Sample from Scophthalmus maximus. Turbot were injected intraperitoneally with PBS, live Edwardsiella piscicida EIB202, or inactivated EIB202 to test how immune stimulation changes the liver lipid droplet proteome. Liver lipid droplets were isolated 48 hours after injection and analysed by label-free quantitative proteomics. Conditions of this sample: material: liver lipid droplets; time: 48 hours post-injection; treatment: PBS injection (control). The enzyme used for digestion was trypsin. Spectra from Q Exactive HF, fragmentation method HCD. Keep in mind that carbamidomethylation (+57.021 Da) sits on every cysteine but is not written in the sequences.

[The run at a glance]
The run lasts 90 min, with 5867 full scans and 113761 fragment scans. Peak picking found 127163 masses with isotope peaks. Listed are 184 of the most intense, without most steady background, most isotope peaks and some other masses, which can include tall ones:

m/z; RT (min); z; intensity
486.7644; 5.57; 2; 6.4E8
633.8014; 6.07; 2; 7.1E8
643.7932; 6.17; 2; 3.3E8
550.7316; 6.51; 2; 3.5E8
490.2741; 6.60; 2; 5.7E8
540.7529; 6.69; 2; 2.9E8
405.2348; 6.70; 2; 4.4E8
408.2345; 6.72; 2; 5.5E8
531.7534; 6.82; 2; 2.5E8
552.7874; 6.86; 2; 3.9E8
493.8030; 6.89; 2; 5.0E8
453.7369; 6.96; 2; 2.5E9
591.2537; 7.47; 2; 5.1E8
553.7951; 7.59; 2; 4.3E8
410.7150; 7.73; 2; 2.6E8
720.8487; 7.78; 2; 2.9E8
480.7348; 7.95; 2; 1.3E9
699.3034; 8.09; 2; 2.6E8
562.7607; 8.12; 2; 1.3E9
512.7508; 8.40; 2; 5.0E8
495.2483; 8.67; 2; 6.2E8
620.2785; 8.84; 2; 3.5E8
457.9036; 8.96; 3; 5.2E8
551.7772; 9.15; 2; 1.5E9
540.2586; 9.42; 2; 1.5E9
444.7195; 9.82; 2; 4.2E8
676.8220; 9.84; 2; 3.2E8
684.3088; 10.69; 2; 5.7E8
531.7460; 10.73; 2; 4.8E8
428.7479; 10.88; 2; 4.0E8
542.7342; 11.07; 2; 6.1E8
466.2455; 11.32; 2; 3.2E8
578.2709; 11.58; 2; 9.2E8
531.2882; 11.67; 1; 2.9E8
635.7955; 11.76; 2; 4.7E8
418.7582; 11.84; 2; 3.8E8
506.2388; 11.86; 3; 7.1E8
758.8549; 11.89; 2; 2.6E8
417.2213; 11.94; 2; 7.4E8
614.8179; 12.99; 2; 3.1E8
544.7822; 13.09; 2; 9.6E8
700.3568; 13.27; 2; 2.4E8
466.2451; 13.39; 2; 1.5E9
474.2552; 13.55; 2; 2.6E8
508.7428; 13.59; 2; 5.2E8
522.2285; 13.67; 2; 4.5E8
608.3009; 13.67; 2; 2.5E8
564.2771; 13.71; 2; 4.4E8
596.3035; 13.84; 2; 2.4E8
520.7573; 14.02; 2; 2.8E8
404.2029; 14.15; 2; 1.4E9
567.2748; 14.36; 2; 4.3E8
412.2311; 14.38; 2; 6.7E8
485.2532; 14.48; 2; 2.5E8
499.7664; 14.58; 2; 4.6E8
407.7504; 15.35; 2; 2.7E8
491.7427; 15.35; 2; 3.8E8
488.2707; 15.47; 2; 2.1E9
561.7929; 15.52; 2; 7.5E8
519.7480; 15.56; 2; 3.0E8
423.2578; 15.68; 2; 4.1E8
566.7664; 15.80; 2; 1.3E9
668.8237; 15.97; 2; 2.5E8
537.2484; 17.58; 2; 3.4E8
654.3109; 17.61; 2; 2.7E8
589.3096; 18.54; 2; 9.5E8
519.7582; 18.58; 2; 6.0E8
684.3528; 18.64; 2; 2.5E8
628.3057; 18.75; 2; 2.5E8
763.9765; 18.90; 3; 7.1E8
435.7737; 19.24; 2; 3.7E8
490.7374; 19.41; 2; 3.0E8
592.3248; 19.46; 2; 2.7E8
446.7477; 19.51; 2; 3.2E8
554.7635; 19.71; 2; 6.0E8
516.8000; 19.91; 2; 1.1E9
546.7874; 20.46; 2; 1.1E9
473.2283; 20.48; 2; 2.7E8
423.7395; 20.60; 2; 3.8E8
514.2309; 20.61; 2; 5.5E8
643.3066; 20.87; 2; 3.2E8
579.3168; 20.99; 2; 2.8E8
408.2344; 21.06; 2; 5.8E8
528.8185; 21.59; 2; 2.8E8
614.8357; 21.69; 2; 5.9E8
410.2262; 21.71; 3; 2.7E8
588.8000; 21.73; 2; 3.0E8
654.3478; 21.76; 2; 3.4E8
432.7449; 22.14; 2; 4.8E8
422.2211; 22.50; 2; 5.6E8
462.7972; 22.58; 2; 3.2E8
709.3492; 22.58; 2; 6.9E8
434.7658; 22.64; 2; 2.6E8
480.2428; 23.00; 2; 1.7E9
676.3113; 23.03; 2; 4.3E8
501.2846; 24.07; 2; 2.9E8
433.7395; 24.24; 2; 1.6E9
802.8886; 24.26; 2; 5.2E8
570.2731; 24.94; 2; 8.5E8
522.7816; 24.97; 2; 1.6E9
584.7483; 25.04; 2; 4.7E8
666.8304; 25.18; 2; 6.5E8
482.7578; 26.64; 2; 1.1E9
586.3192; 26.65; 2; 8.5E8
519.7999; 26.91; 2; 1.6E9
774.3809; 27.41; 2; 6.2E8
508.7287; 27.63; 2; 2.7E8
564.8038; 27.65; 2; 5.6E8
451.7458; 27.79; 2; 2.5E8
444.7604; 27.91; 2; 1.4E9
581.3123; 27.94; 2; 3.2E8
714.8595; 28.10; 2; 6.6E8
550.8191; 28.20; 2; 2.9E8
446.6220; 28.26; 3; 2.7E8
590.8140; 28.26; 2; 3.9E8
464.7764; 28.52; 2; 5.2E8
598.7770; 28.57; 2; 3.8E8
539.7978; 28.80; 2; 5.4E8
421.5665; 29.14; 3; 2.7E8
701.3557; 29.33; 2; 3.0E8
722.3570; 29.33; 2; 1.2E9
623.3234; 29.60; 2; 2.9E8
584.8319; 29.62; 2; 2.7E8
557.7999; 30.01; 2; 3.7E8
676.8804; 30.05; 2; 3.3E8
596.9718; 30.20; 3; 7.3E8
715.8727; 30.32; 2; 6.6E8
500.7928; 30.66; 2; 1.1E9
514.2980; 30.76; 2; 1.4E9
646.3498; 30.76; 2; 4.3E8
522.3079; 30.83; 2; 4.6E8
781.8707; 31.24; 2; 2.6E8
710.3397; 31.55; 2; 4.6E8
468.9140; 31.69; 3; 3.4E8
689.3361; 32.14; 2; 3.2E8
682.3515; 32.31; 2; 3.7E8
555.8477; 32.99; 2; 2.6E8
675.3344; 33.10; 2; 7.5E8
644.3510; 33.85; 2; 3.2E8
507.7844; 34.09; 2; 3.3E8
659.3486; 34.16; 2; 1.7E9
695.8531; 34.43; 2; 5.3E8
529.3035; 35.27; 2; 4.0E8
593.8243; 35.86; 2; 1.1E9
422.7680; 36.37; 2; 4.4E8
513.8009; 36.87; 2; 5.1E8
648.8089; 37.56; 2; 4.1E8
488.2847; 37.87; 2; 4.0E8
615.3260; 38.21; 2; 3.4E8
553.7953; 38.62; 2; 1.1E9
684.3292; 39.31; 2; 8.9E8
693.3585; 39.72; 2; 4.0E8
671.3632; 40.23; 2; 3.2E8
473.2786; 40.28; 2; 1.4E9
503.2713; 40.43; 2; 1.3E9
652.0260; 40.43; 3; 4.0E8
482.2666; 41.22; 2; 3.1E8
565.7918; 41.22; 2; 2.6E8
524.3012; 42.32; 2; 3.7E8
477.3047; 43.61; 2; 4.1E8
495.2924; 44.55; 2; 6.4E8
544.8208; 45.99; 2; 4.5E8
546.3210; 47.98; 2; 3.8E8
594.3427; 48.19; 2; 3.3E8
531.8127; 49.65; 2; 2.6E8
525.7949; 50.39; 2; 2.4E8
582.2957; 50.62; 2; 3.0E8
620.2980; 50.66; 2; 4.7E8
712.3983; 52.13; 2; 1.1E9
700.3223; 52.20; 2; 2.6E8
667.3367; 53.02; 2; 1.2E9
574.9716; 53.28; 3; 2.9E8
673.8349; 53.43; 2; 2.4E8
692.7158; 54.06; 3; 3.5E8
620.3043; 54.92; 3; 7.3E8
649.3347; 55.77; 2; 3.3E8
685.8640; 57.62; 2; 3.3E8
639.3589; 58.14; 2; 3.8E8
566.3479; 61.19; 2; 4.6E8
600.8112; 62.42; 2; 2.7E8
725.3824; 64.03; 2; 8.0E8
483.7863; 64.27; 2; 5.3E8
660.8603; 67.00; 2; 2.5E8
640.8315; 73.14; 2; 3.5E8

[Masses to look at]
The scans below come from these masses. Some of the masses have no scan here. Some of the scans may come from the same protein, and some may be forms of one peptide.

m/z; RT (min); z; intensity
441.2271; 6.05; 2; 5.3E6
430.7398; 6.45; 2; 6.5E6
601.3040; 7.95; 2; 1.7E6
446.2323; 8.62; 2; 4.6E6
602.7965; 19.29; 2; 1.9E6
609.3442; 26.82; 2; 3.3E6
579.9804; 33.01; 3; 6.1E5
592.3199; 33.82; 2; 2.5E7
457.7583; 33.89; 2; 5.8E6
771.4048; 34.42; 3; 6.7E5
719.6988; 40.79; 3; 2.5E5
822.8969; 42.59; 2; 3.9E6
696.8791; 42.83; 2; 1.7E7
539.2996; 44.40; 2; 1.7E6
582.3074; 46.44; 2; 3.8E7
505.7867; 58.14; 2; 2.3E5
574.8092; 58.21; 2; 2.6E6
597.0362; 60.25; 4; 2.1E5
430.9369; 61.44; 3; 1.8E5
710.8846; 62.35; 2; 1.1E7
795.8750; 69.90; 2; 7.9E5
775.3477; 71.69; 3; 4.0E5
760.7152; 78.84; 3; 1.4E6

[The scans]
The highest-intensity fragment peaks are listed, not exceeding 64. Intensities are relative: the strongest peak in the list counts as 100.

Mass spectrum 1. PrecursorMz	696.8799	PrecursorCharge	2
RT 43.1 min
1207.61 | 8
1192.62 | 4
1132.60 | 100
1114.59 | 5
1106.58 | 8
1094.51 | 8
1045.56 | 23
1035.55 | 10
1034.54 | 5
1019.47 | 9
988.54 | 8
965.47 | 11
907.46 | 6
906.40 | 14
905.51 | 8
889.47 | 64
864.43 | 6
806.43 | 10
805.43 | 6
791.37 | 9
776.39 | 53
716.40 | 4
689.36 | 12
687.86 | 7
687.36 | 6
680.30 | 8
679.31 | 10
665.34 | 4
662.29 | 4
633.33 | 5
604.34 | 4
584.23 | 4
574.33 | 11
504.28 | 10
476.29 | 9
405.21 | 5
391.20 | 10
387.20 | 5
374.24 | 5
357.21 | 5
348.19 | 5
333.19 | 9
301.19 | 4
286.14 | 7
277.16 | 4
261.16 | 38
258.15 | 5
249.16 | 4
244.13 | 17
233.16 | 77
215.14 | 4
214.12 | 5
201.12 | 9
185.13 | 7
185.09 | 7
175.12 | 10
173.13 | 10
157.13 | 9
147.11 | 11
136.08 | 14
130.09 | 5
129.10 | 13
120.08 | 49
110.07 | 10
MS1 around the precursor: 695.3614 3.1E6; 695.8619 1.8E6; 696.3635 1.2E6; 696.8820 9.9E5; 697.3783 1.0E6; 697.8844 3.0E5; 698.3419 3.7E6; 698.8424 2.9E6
Best candidate: FISGVLSDQISAR
ID confidence: near certain, 99%
Fragment ions: 120.08 (imm(F)), 173.13 (int IS-CO), 175.12 (y(1)), 201.12 (int IS), 233.16 (a(2)), 244.13 (int SGV), 258.15 (int ISG), 261.16 (b(2)), 333.19 (y(3)), 348.19 (b(3)), 357.21 (int ISGV), 387.20 (b(4)-H2O), 405.21 (b(4)), 476.29 (a(5)), 504.28 (b(5)), 574.33 (y(5)), 689.36 (y(6)), 776.39 (y(7)), 889.47 (y(8)), 988.54 (y(9)), 1045.56 (y(10)), 1114.59 (y(11)-H2O), 1132.60 (y(11))

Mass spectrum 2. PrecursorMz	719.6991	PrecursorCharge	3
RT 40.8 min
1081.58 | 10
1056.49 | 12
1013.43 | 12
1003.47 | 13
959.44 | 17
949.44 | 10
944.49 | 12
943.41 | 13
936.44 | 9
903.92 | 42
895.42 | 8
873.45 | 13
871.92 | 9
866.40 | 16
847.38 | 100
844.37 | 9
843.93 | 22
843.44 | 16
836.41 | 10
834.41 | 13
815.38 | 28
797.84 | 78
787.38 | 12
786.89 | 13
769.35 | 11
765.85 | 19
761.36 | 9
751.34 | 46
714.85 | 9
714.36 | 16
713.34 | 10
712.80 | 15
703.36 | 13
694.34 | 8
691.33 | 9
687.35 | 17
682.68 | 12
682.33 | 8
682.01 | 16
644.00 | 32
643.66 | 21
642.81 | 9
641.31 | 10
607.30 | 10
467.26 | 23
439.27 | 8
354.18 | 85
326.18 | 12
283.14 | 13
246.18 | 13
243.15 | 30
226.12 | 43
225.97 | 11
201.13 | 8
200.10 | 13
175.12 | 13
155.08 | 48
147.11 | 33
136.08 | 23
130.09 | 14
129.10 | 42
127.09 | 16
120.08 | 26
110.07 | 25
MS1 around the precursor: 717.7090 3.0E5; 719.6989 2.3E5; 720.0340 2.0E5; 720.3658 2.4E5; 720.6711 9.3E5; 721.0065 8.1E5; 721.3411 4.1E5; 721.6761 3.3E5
Best candidate: IDDKLEQYAHAVEEAQAVK
ID confidence: likely, 80%
Fragment ions: 110.07 (imm(H)), 129.10 (y(1)-H2O), 130.09 (y(1)-NH3), 136.08 (imm(Y)), 147.11 (y(1)), 201.13 (a(2)), 246.18 (y(2)), 607.30 (b(10)++), 642.81 (b(11)++), 643.66 (y(17)+++), 644.00 (y(17)+++ M+1), 682.01 (y(18)+++), 714.36 (b(6)), 786.89 (y(14)++), 834.41 (y(15)-H2O++), 843.44 (y(15)++), 944.49 (y(9)), 1081.58 (y(10))

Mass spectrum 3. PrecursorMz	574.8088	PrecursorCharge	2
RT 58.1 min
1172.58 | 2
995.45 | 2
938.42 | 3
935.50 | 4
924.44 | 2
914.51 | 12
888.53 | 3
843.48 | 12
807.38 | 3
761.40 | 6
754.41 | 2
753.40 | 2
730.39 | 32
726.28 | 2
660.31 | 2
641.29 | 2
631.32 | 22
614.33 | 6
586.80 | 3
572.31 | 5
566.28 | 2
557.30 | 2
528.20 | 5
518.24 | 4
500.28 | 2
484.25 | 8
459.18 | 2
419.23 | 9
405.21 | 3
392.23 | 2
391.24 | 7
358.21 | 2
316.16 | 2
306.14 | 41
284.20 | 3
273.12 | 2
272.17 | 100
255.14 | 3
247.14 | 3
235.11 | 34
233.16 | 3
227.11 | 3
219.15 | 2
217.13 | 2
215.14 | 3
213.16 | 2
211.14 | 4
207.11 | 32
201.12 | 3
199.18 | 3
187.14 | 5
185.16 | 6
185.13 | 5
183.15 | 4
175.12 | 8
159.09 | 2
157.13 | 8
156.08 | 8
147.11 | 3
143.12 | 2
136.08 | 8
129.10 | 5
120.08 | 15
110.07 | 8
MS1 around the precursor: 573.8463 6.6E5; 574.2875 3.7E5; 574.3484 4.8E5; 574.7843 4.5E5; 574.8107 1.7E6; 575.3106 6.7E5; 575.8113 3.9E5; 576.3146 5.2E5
Best candidate: SFAIVFPDPR
ID confidence: near certain, 99%
Fragment ions: 120.08 (imm(F)), 157.13 (int AI-CO), 175.12 (y(1)), 185.13 (int AI), 185.16 (int IV-CO), 207.11 (a(2)), 213.16 (int IV), 235.11 (b(2)), 255.14 (y(2)-NH3), 272.17 (y(2)), 284.20 (int AIV), 306.14 (b(3)), 316.16 (y(5)++), 391.24 (a(4)), 419.23 (b(4)), 484.25 (y(4)), 631.32 (y(5)), 730.39 (y(6)), 843.48 (y(7)), 914.51 (y(8))

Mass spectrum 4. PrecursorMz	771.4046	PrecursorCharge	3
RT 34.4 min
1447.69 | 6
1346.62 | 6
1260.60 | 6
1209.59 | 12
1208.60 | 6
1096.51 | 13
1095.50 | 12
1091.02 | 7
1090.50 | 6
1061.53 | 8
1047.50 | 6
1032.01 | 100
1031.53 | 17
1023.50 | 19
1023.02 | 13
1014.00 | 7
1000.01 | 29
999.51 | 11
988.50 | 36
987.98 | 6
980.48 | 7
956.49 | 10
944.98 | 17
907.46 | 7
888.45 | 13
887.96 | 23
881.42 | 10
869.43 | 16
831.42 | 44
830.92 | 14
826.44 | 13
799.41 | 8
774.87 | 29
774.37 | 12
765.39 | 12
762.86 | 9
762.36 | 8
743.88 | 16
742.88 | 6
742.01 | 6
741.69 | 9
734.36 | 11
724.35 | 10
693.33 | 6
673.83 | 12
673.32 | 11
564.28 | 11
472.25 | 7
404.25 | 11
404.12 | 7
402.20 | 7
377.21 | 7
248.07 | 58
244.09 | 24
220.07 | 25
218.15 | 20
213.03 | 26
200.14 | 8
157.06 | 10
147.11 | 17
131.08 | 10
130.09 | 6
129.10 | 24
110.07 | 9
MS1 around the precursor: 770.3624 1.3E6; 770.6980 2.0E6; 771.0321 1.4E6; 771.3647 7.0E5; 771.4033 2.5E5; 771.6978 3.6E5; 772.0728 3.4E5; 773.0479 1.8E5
Best candidate: SIRDPEKPNTLEELDVVTEK
ID confidence: very likely, 90%
Fragment ions: 129.10 (y(1)-H2O), 130.09 (y(1)-NH3), 147.11 (y(1)), 377.21 (y(3)), 472.25 (b(4)), 743.88 (y(13)++), 765.39 (precursor-H2O+++), 799.41 (y(14)-NH3++), 826.44 (b(7)), 869.43 (b(15)++), 1061.53 (y(9))
Apparently also in the isolation window: SCSSNLLTTHLDVM[+15.9949]SQDSVAK [z=3] - 218.15 (y(2)), 248.07 (b(2)), 404.25 (y(4)), 734.36 (y(7)), 980.48 (y(9)), 1095.50 (y(10))

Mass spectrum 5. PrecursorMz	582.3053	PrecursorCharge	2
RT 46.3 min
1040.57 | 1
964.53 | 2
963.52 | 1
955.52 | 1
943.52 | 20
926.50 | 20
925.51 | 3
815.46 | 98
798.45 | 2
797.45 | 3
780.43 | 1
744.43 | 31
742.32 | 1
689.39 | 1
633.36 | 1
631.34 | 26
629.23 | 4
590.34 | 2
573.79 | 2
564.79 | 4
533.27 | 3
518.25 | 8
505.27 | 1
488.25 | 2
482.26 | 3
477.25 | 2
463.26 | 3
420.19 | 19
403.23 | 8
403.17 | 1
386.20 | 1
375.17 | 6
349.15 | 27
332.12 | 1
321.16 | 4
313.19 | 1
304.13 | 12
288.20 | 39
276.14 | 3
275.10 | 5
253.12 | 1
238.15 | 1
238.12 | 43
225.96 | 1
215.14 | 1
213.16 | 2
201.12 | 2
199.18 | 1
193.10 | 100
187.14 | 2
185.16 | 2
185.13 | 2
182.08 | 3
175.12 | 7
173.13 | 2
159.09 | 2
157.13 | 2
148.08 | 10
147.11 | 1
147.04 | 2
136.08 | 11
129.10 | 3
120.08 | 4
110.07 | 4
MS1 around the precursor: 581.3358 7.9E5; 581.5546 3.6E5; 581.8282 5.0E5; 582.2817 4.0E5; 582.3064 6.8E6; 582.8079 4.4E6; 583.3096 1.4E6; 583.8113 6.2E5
Best candidate: YQQLLDDLR
ID confidence: near certain, 99%
Fragment ions: 136.08 (imm(Y)), 175.12 (y(1)), 275.10 (b(2)-NH3), 288.20 (y(2)), 386.20 (y(3)-NH3), 403.17 (b(3)-NH3), 403.23 (y(3)), 420.19 (b(3)), 518.25 (y(4)), 533.27 (b(4)), 573.79 (precursor-NH3++), 631.34 (y(5)), 744.43 (y(6))

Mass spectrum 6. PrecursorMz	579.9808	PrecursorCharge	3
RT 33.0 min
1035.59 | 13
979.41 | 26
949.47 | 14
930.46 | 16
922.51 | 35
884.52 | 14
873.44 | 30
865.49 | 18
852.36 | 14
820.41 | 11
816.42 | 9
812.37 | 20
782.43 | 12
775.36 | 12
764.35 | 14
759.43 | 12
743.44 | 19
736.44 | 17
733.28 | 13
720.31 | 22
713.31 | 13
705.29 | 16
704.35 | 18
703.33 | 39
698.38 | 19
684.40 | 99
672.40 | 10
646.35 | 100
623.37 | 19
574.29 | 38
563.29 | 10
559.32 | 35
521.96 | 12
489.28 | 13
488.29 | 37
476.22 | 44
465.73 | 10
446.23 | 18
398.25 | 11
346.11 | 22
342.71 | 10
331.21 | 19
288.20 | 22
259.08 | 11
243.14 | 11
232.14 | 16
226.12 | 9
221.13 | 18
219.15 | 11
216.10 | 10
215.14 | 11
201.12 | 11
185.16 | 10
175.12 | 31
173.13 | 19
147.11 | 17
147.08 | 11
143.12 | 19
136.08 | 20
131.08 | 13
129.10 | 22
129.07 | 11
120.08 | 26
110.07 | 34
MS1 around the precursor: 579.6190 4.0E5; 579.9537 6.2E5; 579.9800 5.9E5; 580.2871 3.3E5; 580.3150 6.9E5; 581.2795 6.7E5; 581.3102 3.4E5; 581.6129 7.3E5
Best candidate: GALRPQLEGLEQDVGR
ID confidence: near certain, 99%
Fragment ions: 129.07 (b(2)), 175.12 (y(1)), 232.14 (y(2)), 331.21 (y(3)), 398.25 (b(4)), 446.23 (y(4)), 574.29 (y(5)), 623.37 (b(6)), 703.33 (y(6)), 736.44 (b(7)), 816.42 (y(7)), 865.49 (b(8)), 873.44 (y(8)), 922.51 (b(9)), 1035.59 (b(10))

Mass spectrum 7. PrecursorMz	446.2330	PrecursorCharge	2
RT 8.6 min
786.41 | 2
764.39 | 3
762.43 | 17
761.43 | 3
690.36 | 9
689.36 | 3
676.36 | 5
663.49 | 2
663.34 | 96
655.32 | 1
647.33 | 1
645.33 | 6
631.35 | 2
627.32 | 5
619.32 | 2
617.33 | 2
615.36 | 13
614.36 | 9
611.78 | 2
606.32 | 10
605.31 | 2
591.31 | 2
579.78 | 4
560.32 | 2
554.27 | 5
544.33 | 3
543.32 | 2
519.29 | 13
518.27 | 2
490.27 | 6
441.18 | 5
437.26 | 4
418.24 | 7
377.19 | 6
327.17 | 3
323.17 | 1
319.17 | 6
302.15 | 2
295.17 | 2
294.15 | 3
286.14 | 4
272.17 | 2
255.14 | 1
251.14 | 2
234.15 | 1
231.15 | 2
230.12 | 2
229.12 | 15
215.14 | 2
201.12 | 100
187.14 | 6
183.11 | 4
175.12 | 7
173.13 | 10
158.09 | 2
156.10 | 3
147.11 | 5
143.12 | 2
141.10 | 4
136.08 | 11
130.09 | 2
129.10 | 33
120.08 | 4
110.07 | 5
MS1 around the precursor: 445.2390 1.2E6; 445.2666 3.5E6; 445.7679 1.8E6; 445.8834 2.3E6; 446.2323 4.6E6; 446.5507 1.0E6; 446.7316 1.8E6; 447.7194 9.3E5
Best candidate: DIGSTVSGR
ID confidence: very likely, 90%
Fragment ions: 158.09 (y(1)-NH3), 175.12 (y(1)), 201.12 (a(2)), 229.12 (b(2)), 251.14 (y(5)-H2O++), 286.14 (b(3)), 302.15 (y(3)-NH3), 319.17 (y(3)), 323.17 (y(7)-H2O++), 418.24 (y(4)), 519.29 (y(5)), 606.32 (y(6)), 645.33 (y(7)-H2O), 663.34 (y(7))

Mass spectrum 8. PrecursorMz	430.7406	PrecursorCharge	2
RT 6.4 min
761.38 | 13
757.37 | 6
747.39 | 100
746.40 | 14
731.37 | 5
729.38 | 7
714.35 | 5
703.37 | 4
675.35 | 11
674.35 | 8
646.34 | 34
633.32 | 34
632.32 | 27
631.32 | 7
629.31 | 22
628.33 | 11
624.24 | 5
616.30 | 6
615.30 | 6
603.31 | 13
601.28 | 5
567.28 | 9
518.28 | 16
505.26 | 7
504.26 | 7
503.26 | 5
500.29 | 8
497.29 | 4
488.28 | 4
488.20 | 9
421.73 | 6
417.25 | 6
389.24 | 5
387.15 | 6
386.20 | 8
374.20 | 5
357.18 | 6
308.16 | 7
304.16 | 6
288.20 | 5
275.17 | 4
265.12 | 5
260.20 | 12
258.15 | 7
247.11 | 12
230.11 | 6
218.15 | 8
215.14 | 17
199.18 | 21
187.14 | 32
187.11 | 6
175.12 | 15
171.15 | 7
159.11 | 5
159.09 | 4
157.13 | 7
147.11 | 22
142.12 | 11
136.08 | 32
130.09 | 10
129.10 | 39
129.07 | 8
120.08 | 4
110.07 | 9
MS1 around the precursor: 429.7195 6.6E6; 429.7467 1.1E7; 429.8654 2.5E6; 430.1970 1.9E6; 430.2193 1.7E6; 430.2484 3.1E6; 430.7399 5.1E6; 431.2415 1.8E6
Best candidate: ITQEEIK
ID confidence: near certain, 99%
Fragment ions: 129.10 (y(1)-H2O), 130.09 (y(1)-NH3), 147.11 (y(1)), 187.14 (a(2)), 215.14 (b(2)), 260.20 (y(2)), 374.20 (y(6)++), 387.15 (int QEE), 389.24 (y(3)), 421.73 (precursor-H2O++), 488.20 (int TQEE), 518.28 (y(4)), 601.28 (b(5)), 628.33 (y(5)-H2O), 629.31 (y(5)-NH3), 646.34 (y(5)), 729.38 (y(6)-H2O), 747.39 (y(6))

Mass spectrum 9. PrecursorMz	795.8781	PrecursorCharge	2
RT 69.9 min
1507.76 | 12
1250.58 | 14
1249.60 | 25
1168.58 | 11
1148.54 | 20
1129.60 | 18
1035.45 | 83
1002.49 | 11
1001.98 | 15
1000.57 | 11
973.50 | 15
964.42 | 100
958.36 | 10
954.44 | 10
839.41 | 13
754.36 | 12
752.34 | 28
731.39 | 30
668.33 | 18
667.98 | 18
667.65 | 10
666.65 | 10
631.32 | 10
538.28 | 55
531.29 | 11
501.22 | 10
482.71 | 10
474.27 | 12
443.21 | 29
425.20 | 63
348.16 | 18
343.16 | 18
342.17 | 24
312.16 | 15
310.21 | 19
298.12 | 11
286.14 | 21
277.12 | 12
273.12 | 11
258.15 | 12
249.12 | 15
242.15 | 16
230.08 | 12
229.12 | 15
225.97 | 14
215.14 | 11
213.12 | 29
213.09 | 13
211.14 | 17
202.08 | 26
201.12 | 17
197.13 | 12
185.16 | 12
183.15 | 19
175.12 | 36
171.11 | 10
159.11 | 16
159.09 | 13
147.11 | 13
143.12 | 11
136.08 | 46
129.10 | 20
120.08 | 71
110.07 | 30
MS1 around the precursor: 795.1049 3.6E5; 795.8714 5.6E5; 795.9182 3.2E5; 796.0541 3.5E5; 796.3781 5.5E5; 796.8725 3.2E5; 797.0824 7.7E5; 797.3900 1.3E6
Best candidate: [+42.0106]-AVETIAPDWEFDR
ID confidence: near certain, 99%
Fragment ions: 120.08 (imm(F)), 159.09 (imm(W)), 175.12 (y(1)), 197.13 (int TI-H2O), 201.12 (int VE-CO), 213.09 (int PD), 213.12 (b(2)), 215.14 (int TI), 229.12 (int VE), 249.12 (int EF-CO), 273.12 (y(2)-NH3), 277.12 (int EF), 342.17 (b(3)), 425.20 (b(4)-H2O), 443.21 (b(4)), 482.71 (y(7)++), 752.34 (y(5)), 839.41 (b(8)), 964.42 (y(7)), 1035.45 (y(8)), 1148.54 (y(9))

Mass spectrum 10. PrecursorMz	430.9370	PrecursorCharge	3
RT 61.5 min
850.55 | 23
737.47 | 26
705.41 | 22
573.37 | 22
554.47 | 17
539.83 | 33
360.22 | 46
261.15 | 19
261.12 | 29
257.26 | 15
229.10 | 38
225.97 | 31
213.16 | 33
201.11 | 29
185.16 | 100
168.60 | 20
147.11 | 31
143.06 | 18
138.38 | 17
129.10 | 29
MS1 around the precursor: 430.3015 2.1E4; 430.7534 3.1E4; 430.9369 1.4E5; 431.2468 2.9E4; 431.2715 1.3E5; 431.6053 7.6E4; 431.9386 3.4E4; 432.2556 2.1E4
Best candidate: LVPMIIHLLNK
ID confidence: very likely, 90%
Fragment ions: 129.10 (y(1)-H2O), 147.11 (y(1)), 185.16 (a(2)), 201.11 (int PM-CO), 213.16 (b(2)), 229.10 (int PM), 261.15 (y(2)), 360.22 (y(9)+++), 539.83 (y(9)++), 705.41 (int PMIIHL), 737.47 (y(6)), 850.55 (y(7))

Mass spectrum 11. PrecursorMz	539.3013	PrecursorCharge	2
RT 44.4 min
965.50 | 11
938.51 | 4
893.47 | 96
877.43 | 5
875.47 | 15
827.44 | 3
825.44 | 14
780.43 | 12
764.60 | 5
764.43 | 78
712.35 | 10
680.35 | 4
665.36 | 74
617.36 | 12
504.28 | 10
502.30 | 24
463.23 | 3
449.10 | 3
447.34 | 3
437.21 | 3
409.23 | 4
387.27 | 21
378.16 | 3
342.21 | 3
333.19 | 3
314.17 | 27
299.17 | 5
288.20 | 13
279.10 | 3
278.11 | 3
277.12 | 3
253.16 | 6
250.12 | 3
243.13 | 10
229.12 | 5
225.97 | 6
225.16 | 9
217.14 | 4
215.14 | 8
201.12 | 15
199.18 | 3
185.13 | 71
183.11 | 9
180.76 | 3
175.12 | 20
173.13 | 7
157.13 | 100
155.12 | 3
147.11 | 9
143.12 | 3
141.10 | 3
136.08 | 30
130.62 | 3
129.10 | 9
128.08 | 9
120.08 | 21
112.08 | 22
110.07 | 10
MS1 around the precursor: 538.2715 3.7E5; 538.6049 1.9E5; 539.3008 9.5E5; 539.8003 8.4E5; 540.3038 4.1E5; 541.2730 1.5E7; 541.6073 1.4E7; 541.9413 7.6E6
Best candidate: ALEVYDVIR
ID confidence: near certain, 99%
Fragment ions: 136.08 (imm(Y)), 157.13 (a(2)), 175.12 (y(1)), 185.13 (b(2)), 201.12 (int EV-CO), 215.14 (int LE-CO), 229.12 (int EV), 243.13 (int LE), 279.10 (int YD), 288.20 (y(2)), 314.17 (b(3)), 333.19 (y(5)++), 378.16 (int VYD), 387.27 (y(3)), 502.30 (y(4)), 665.36 (y(5)), 764.43 (y(6)), 893.47 (y(7))
Apparently also in the isolation window: LANYLETVR [z=2] - 299.17 (b(3)), 504.28 (y(4)), 617.36 (y(5)), 780.43 (y(6)), 965.50 (y(8))

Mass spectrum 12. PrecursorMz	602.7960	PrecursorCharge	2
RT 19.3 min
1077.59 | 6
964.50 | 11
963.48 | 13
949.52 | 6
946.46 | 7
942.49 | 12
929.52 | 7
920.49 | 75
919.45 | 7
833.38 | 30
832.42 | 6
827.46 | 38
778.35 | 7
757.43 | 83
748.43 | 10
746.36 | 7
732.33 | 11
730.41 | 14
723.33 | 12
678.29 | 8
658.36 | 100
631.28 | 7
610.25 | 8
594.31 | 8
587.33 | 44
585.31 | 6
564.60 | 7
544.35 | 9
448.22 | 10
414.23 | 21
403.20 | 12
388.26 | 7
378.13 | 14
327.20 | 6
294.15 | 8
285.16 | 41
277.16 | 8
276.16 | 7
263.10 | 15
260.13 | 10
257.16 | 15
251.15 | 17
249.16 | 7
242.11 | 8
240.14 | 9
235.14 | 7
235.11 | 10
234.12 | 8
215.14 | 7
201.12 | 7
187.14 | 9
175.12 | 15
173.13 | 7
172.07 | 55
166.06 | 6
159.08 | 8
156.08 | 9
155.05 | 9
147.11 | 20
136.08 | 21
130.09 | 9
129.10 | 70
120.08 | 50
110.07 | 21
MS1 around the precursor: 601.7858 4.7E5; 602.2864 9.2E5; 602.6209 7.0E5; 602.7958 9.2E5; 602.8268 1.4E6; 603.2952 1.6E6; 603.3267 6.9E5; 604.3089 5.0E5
Best candidate: FDDPGEGVAVAK
ID confidence: near certain, 99%
Fragment ions: 120.08 (imm(F)), 129.10 (y(1)-H2O), 130.09 (y(1)-NH3), 147.11 (y(1)), 201.12 (y(2)-NH3), 235.11 (a(2)), 263.10 (b(2)), 378.13 (b(3)), 388.26 (y(4)), 414.23 (y(9)++), 544.35 (y(6)), 730.41 (y(8)), 827.46 (y(9)), 942.49 (y(10))
Apparently also in the isolation window: GNIYVAGQNIR [z=2] - 172.07 (b(2)), 175.12 (y(1)), 285.16 (b(3)), 448.22 (b(4)), 587.33 (y(5)), 658.36 (y(6)), 757.43 (y(7)), 920.49 (y(8))

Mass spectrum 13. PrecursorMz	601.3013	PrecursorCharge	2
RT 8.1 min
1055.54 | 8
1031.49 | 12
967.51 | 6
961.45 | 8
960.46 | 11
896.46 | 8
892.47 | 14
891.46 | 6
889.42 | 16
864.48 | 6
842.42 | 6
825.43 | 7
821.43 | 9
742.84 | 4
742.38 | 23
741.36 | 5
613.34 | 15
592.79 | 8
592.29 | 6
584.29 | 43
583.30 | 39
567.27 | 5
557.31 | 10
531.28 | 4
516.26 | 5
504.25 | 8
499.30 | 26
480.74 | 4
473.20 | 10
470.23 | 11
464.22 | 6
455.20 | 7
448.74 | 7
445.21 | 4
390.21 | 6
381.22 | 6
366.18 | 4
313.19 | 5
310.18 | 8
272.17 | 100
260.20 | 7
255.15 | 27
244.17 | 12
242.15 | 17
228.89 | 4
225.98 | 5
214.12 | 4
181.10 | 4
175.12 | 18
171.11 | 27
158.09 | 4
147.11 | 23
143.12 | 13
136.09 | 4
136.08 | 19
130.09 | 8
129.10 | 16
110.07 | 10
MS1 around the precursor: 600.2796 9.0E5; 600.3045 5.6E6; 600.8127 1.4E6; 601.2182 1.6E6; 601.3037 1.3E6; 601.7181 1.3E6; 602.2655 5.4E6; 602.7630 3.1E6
Best candidate: VAAAM[+15.9949]ENPNLR
ID confidence: near certain, 99%
Fragment ions: 143.12 (a(2)), 158.09 (y(1)-NH3), 171.11 (b(2)), 175.12 (y(1)), 214.12 (int AAA), 242.15 (b(3)), 313.19 (b(4)), 445.21 (y(7)++), 480.74 (y(8)++), 499.30 (y(4)), 516.26 (y(9)++), 592.29 (precursor-H2O++), 592.79 (precursor-NH3++), 613.34 (y(5)), 742.38 (y(6)), 825.43 (y(7)-CH4SO), 889.42 (y(7)), 896.46 (y(8)-CH4SO), 960.46 (y(8)), 1031.49 (y(9))

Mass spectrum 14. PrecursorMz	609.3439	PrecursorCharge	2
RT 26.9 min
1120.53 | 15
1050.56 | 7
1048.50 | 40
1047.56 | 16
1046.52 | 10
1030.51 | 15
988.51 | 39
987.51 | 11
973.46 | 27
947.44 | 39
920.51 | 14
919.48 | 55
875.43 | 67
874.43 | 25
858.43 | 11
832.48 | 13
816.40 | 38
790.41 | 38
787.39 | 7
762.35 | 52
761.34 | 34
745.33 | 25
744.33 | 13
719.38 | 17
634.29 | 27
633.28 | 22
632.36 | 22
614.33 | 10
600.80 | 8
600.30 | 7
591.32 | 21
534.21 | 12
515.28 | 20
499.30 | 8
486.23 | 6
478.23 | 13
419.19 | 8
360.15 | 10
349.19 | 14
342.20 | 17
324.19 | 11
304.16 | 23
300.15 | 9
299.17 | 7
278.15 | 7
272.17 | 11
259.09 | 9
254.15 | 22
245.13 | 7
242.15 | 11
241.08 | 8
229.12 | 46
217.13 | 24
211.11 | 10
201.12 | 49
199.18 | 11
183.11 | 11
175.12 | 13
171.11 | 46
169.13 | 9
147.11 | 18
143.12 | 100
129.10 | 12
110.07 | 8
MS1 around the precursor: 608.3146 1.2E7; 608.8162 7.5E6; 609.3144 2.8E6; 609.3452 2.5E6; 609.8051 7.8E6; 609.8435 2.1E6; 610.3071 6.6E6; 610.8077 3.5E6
Best candidate: AVQSSLGEVSLK
ID confidence: very likely, 90%
Fragment ions: 129.10 (y(1)-H2O), 143.12 (a(2)), 147.11 (y(1)), 171.11 (b(2)), 299.17 (b(3)), 515.28 (y(10)-H2O++), 632.36 (y(6)), 832.48 (y(8)), 1047.56 (y(10))
Apparently also in the isolation window: EVLLQVDDER [z=2] - 175.12 (y(1)), 229.12 (b(2)), 304.16 (y(2)), 342.20 (b(3)), 419.19 (y(3)), 534.21 (y(4)), 761.34 (y(6)), 874.43 (y(7)), 987.51 (y(8))

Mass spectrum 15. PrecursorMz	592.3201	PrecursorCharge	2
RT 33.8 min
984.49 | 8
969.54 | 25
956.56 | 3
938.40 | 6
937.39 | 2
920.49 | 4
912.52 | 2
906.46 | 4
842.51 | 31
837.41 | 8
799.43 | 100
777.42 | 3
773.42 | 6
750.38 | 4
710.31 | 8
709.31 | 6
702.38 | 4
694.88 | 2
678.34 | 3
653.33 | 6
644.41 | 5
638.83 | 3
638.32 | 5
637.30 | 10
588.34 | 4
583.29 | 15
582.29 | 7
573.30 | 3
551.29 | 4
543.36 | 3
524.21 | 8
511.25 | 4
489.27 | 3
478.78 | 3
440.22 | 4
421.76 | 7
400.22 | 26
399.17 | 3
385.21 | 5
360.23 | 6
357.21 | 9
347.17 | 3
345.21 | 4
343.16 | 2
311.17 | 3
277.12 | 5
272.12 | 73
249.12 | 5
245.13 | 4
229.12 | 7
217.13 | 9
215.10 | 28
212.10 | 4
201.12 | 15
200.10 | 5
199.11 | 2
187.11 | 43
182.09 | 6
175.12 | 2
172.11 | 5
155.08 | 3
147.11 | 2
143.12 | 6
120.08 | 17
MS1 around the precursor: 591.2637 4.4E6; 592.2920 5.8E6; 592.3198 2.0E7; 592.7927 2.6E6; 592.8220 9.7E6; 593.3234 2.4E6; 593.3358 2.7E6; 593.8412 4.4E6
Best candidate: DVGLPNVEAAAK
ID confidence: near certain, 99%
Fragment ions: 147.11 (y(1)), 187.11 (a(2)), 201.12 (y(2)-NH3), 212.10 (int PN), 215.10 (b(2)), 229.12 (int VE), 272.12 (b(3)), 311.17 (int PNV), 343.16 (int NVE), 357.21 (a(4)), 360.23 (y(4)), 385.21 (b(4)), 400.22 (y(8)++), 440.22 (int PNVE), 489.27 (y(5)), 511.25 (int PNVEA), 582.29 (int PNVEAA), 588.34 (y(6)), 678.34 (b(7)-NH3), 702.38 (y(7)), 799.43 (y(8)), 912.52 (y(9)), 969.54 (y(10))
Apparently also in the isolation window: QAFSLIDM[+15.9949]SR [z=2] - 175.12 (y(1)), 200.10 (b(2)), 347.17 (b(3)), 524.21 (y(4)), 637.30 (y(5)), 750.38 (y(6)), 984.49 (y(8))

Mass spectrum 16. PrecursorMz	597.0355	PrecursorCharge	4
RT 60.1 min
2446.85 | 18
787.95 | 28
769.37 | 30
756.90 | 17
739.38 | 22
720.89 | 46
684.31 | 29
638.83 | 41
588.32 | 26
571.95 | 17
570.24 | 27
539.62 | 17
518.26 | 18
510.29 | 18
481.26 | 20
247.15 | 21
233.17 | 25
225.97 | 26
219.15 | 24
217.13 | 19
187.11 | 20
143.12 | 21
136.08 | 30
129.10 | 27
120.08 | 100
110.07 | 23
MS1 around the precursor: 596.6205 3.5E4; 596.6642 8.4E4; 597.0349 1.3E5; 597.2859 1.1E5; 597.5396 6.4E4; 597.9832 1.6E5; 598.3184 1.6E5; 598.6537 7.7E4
Best candidate: no reliable match

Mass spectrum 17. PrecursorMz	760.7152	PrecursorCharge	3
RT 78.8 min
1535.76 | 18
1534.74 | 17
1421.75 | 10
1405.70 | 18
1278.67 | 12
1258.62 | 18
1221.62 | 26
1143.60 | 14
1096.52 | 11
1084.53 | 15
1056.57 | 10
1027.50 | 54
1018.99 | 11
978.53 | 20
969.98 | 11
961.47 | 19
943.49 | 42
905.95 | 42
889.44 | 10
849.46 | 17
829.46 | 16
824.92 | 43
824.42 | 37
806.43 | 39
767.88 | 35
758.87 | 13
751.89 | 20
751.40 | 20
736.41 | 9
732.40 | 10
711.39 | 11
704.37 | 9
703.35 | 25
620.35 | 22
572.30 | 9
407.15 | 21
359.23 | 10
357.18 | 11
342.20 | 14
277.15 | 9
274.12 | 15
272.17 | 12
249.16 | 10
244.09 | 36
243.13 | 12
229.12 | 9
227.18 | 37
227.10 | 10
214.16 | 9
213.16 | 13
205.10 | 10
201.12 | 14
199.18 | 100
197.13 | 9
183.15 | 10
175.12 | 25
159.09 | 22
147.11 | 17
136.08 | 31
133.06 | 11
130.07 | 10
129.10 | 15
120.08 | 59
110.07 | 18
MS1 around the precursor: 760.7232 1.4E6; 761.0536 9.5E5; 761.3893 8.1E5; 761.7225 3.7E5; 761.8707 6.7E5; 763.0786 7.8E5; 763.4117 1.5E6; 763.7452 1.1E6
Best candidate: LLDQYLEFDSLHWFQAVR
ID confidence: very likely, 90%
Fragment ions: 110.07 (imm(H)), 120.08 (imm(F)), 136.08 (imm(Y)), 159.09 (imm(W)), 175.12 (y(1)), 199.18 (a(2)), 201.12 (int SL), 227.18 (b(2)), 229.12 (int LD), 243.13 (int LE), 244.09 (int DQ), 249.16 (int YL-CO), 277.15 (int YL), 342.20 (b(3)), 357.18 (int LDQ), 407.15 (int DQY), 572.30 (y(9)++), 620.35 (y(5)), 703.35 (y(11)++), 758.87 (y(12)-H2O++), 767.88 (y(12)++), 806.43 (y(6)), 824.42 (y(13)++), 824.92 (y(13)++ M+1), 905.95 (y(14)++), 943.49 (y(7)), 961.47 (y(15)-NH3++), 969.98 (y(15)++), 1027.50 (y(16)++), 1056.57 (y(8)), 1143.60 (y(9)), 1258.62 (y(10)), 1405.70 (y(11)), 1534.74 (y(12)), 1535.76 (y(12) M+1)

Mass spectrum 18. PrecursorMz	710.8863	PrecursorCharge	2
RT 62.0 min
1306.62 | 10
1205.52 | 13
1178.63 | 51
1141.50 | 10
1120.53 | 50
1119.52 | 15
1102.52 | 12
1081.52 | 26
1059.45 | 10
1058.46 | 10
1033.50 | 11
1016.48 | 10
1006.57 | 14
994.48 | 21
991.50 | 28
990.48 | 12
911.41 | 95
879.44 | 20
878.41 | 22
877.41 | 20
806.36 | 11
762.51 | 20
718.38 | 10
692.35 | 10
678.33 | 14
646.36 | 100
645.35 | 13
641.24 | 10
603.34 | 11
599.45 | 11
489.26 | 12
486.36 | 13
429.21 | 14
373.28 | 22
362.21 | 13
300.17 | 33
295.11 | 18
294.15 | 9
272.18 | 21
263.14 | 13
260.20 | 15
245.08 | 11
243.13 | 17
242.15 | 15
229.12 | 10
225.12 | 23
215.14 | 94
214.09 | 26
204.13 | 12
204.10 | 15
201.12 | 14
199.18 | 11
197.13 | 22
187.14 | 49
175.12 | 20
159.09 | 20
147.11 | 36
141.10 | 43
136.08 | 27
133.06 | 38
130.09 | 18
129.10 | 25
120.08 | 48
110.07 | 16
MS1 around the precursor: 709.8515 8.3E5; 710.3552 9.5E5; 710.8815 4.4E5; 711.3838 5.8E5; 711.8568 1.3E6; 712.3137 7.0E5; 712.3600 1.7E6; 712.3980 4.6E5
Best candidate: ELGDDEYLIIIK
ID confidence: very likely, 90%
Fragment ions: 129.10 (y(1)-H2O), 130.09 (y(1)-NH3), 136.08 (imm(Y)), 147.11 (y(1)), 215.14 (a(2)), 225.12 (b(2)-H2O), 243.13 (b(2)), 260.20 (y(2)), 373.28 (y(3)), 486.36 (y(4)), 599.45 (y(5)), 641.24 (b(6)-H2O), 646.36 (y(11)++), 762.51 (y(6)), 1006.57 (y(8)), 1178.63 (y(10))

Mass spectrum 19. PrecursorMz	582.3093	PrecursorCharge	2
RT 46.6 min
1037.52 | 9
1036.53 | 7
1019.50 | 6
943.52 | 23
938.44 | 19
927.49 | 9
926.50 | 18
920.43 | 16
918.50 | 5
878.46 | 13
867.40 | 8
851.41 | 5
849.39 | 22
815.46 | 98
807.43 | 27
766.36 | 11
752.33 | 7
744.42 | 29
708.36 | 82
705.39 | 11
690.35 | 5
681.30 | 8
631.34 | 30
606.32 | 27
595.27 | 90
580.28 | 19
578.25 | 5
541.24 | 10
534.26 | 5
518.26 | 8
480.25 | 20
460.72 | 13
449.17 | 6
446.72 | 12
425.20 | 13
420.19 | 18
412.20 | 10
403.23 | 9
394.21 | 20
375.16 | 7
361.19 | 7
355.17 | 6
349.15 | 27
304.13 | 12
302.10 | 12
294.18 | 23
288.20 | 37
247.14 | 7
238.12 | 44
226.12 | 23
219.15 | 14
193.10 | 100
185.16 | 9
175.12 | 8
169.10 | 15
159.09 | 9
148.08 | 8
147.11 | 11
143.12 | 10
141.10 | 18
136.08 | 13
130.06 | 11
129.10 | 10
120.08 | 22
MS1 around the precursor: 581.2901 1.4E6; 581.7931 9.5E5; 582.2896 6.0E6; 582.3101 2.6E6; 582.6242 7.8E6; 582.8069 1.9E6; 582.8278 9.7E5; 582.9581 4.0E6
Same precursor as scan 5 and at about the same time. Shared peaks include scan 5's b(3), y(1), y(2), y(3), y(4), y(5) and y(6).
Best candidate: YQQLLDDLR
ID confidence: very likely, 90%
Fragment ions: 136.08 (imm(Y)), 175.12 (y(1)), 288.20 (y(2)), 403.23 (y(3)), 420.19 (b(3)), 518.26 (y(4)), 631.34 (y(5)), 744.42 (y(6))

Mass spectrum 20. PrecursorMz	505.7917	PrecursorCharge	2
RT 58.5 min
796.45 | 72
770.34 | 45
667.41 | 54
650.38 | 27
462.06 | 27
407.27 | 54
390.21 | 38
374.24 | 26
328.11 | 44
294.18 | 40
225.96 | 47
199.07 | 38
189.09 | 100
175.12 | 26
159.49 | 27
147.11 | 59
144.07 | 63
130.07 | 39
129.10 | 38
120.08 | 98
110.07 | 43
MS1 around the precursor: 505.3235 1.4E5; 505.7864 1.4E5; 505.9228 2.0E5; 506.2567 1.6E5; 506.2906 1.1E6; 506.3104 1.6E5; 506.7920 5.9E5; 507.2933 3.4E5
Best candidate: none found

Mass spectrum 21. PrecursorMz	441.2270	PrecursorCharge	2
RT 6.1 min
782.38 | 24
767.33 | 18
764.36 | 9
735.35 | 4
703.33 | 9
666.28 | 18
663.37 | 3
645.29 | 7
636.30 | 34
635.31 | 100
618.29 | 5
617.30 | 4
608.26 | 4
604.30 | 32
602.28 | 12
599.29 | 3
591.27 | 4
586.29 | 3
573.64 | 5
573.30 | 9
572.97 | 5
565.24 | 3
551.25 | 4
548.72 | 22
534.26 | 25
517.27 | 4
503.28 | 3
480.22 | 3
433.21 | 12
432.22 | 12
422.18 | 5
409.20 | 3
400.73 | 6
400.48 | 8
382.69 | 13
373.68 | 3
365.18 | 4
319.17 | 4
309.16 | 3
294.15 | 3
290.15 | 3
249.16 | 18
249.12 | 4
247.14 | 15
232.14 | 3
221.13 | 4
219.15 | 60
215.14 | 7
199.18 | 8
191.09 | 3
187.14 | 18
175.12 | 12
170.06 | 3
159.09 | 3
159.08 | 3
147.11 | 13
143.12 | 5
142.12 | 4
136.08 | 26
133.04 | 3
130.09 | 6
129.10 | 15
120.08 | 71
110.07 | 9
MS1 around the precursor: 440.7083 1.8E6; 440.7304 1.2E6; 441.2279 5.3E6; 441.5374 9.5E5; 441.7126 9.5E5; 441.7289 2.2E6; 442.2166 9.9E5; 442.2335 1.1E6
Best candidate: VFTTNSGR
ID confidence: near certain, 99%
Fragment ions: 120.08 (imm(F)), 175.12 (y(1)), 219.15 (a(2)), 221.13 (int FT-CO), 232.14 (y(2)), 247.14 (b(2)), 249.12 (int FT), 309.16 (y(6)-H2O++), 319.17 (y(3)), 382.69 (y(7)-H2O++), 432.22 (precursor-H2O++), 433.21 (y(4)), 534.26 (y(5)), 617.30 (y(6)-H2O), 618.29 (y(6)-NH3), 635.31 (y(6)), 764.36 (y(7)-H2O), 782.38 (y(7))
Apparently also in the isolation window: LTDADAM[+15.9949]K [z=2] - 147.11 (y(1)), 215.14 (b(2)), 294.15 (y(2)), 365.18 (y(3)), 480.22 (y(4)), 551.25 (y(5)), 666.28 (y(6))

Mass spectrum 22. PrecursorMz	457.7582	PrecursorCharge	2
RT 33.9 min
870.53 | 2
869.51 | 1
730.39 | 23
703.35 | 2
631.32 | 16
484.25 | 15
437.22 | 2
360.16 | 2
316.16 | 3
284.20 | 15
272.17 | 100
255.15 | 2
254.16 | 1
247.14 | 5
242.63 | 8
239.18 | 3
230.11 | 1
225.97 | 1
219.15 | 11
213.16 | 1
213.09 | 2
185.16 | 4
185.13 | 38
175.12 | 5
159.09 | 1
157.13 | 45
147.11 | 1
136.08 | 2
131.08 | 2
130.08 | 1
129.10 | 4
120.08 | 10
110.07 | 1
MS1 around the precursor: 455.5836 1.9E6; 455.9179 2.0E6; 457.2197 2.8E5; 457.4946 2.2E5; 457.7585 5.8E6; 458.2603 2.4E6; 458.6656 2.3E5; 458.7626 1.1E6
Compared with scan 3, this peptide measures about 234.10 Da lighter. The peaks in common include that scan's y(1), y(2), y(4), y(5), y(5)++ and y(6). Shifted by that mass: that scan's b(4) to 185.13 (b(2) here).
Best candidate: AIVFPDPR
ID confidence: near certain, 98%
Fragment ions: 120.08 (imm(F)), 157.13 (a(2)), 175.12 (y(1)), 185.13 (b(2)), 185.16 (int IV-CO), 213.09 (int PD), 213.16 (int IV), 219.15 (int VF-CO), 242.63 (y(4)++), 247.14 (int VF), 254.16 (y(2)-H2O), 255.15 (y(2)-NH3), 272.17 (y(2)), 284.20 (b(3)), 316.16 (y(5)++), 360.16 (int FPD), 484.25 (y(4)), 631.32 (y(5)), 730.39 (y(6))

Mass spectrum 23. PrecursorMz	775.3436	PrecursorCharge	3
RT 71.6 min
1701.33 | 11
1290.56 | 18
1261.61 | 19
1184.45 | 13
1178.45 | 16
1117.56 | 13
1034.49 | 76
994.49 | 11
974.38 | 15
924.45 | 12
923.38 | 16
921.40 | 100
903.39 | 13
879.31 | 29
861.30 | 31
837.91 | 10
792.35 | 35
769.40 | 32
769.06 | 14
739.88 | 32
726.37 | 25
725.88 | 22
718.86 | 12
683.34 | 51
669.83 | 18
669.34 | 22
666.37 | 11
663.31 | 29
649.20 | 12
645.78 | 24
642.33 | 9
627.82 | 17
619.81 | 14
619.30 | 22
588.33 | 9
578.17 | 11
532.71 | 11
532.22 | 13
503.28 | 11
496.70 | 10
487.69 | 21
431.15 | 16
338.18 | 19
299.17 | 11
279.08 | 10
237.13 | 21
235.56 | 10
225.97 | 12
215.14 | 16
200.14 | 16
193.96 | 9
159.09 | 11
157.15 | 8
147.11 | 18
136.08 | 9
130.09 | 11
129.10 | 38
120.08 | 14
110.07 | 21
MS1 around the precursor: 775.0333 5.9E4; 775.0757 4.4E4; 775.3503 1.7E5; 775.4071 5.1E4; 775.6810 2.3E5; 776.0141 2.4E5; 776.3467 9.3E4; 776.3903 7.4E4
Best candidate: M[+15.9949]ADDEAETIANLIEECGGLEK
ID confidence: very likely, 90%
Fragment ions: 129.10 (y(1)-H2O), 130.09 (y(1)-NH3), 147.11 (y(1)), 299.17 (int IAN), 503.28 (y(5)), 578.17 (b(5)), 663.31 (y(6)), 792.35 (y(7)), 861.30 (b(8)-H2O), 879.31 (b(8)), 903.39 (y(8)-H2O), 921.40 (y(8)), 974.38 (b(9)-H2O), 1034.49 (y(9)), 1261.61 (y(11)), 1290.56 (b(12))

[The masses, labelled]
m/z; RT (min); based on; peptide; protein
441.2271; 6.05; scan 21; VFTTNSGR; sap18
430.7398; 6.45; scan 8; ITQEEIK; sap18
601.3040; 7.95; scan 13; VAAAM[+15.9949]ENPNLR; ciao2a
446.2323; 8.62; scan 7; DIGSTVSGR; sap18
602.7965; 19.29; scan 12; FDDPGEGVAVAK; Putative WASH complex subunit 7 (A0A2U9C0G7)
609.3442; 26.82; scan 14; AVQSSLGEVSLK; Peroxisomal biogenesis factor 3 (A0A2U9CWB7)
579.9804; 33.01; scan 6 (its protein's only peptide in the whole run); GALRPQLEGLEQDVGR; Putative inhibitor of nuclear factor kappa-B kinase-interacting protein (A0A2U9B2G5) (rests on one peptide)
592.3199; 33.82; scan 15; DVGLPNVEAAAK; SLC37A4
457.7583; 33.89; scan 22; AIVFPDPR; sap18
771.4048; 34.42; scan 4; SIRDPEKPNTLEELDVVTEK; ciao2a
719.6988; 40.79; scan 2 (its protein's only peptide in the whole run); IDDKLEQYAHAVEEAQAVK (uncertain); Putative non-muscle caldesmon-like (A0A2U9BV18), if the peptide is right (rests on one peptide)
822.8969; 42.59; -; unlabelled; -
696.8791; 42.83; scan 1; FISGVLSDQISAR; SLC37A4
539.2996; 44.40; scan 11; ALEVYDVIR; ciao2a
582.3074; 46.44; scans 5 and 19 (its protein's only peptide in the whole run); YQQLLDDLR; MCM4 (rests on one peptide)
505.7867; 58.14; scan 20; unlabelled; -
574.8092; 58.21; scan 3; SFAIVFPDPR; sap18
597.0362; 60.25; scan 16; unlabelled; -
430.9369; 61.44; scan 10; LVPMIIHLLNK; IBB domain-containing protein (A0A6A4S7Q1)
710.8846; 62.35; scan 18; ELGDDEYLIIIK; ciao2a
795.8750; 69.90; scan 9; [+42.0106]-AVETIAPDWEFDR; Putative WASH complex subunit 7 (A0A2U9C0G7)
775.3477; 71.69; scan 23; M[+15.9949]ADDEAETIANLIEECGGLEK; IBB domain-containing protein (A0A6A4S7Q1)
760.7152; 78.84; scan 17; LLDQYLEFDSLHWFQAVR; Putative WASH complex subunit 7 (A0A2U9C0G7)

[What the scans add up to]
- Scans 1 and 15: 2 peptides of Solute carrier family 37 member 4a (SLC37A4, A0A8D2ZQA1). These scans cover residues 66-78 and 194-205 of its 430 residues.
- Scans 3, 7, 8, 21 and 22: 5 peptides of Histone deacetylase complex subunit SAP18 (sap18, A0A2U9AVJ5). These scans cover residues 7-13, 32-39, 88-97 and 105-113 of its 153 residues.
- Scans 4, 11, 13 and 18: 4 peptides of Cytosolic iron-sulfur assembly component 2A (ciao2a, A0A8D3CXL3). These scans cover residues 33-61, 67-78 and 135-145 of its 157 residues.
- Scans 9, 12 and 17: 3 peptides of Putative WASH complex subunit 7 (F2P81_007266, A0A2U9C0G7). These scans cover residues 2-14, 269-280 and 1060-1077 of its 1252 residues.
- Scans 10 and 23: 2 peptides of IBB domain-containing protein (F2P81_017104, A0A6A4S7Q1). These scans cover residues 394-404 and 466-486 of its 598 residues.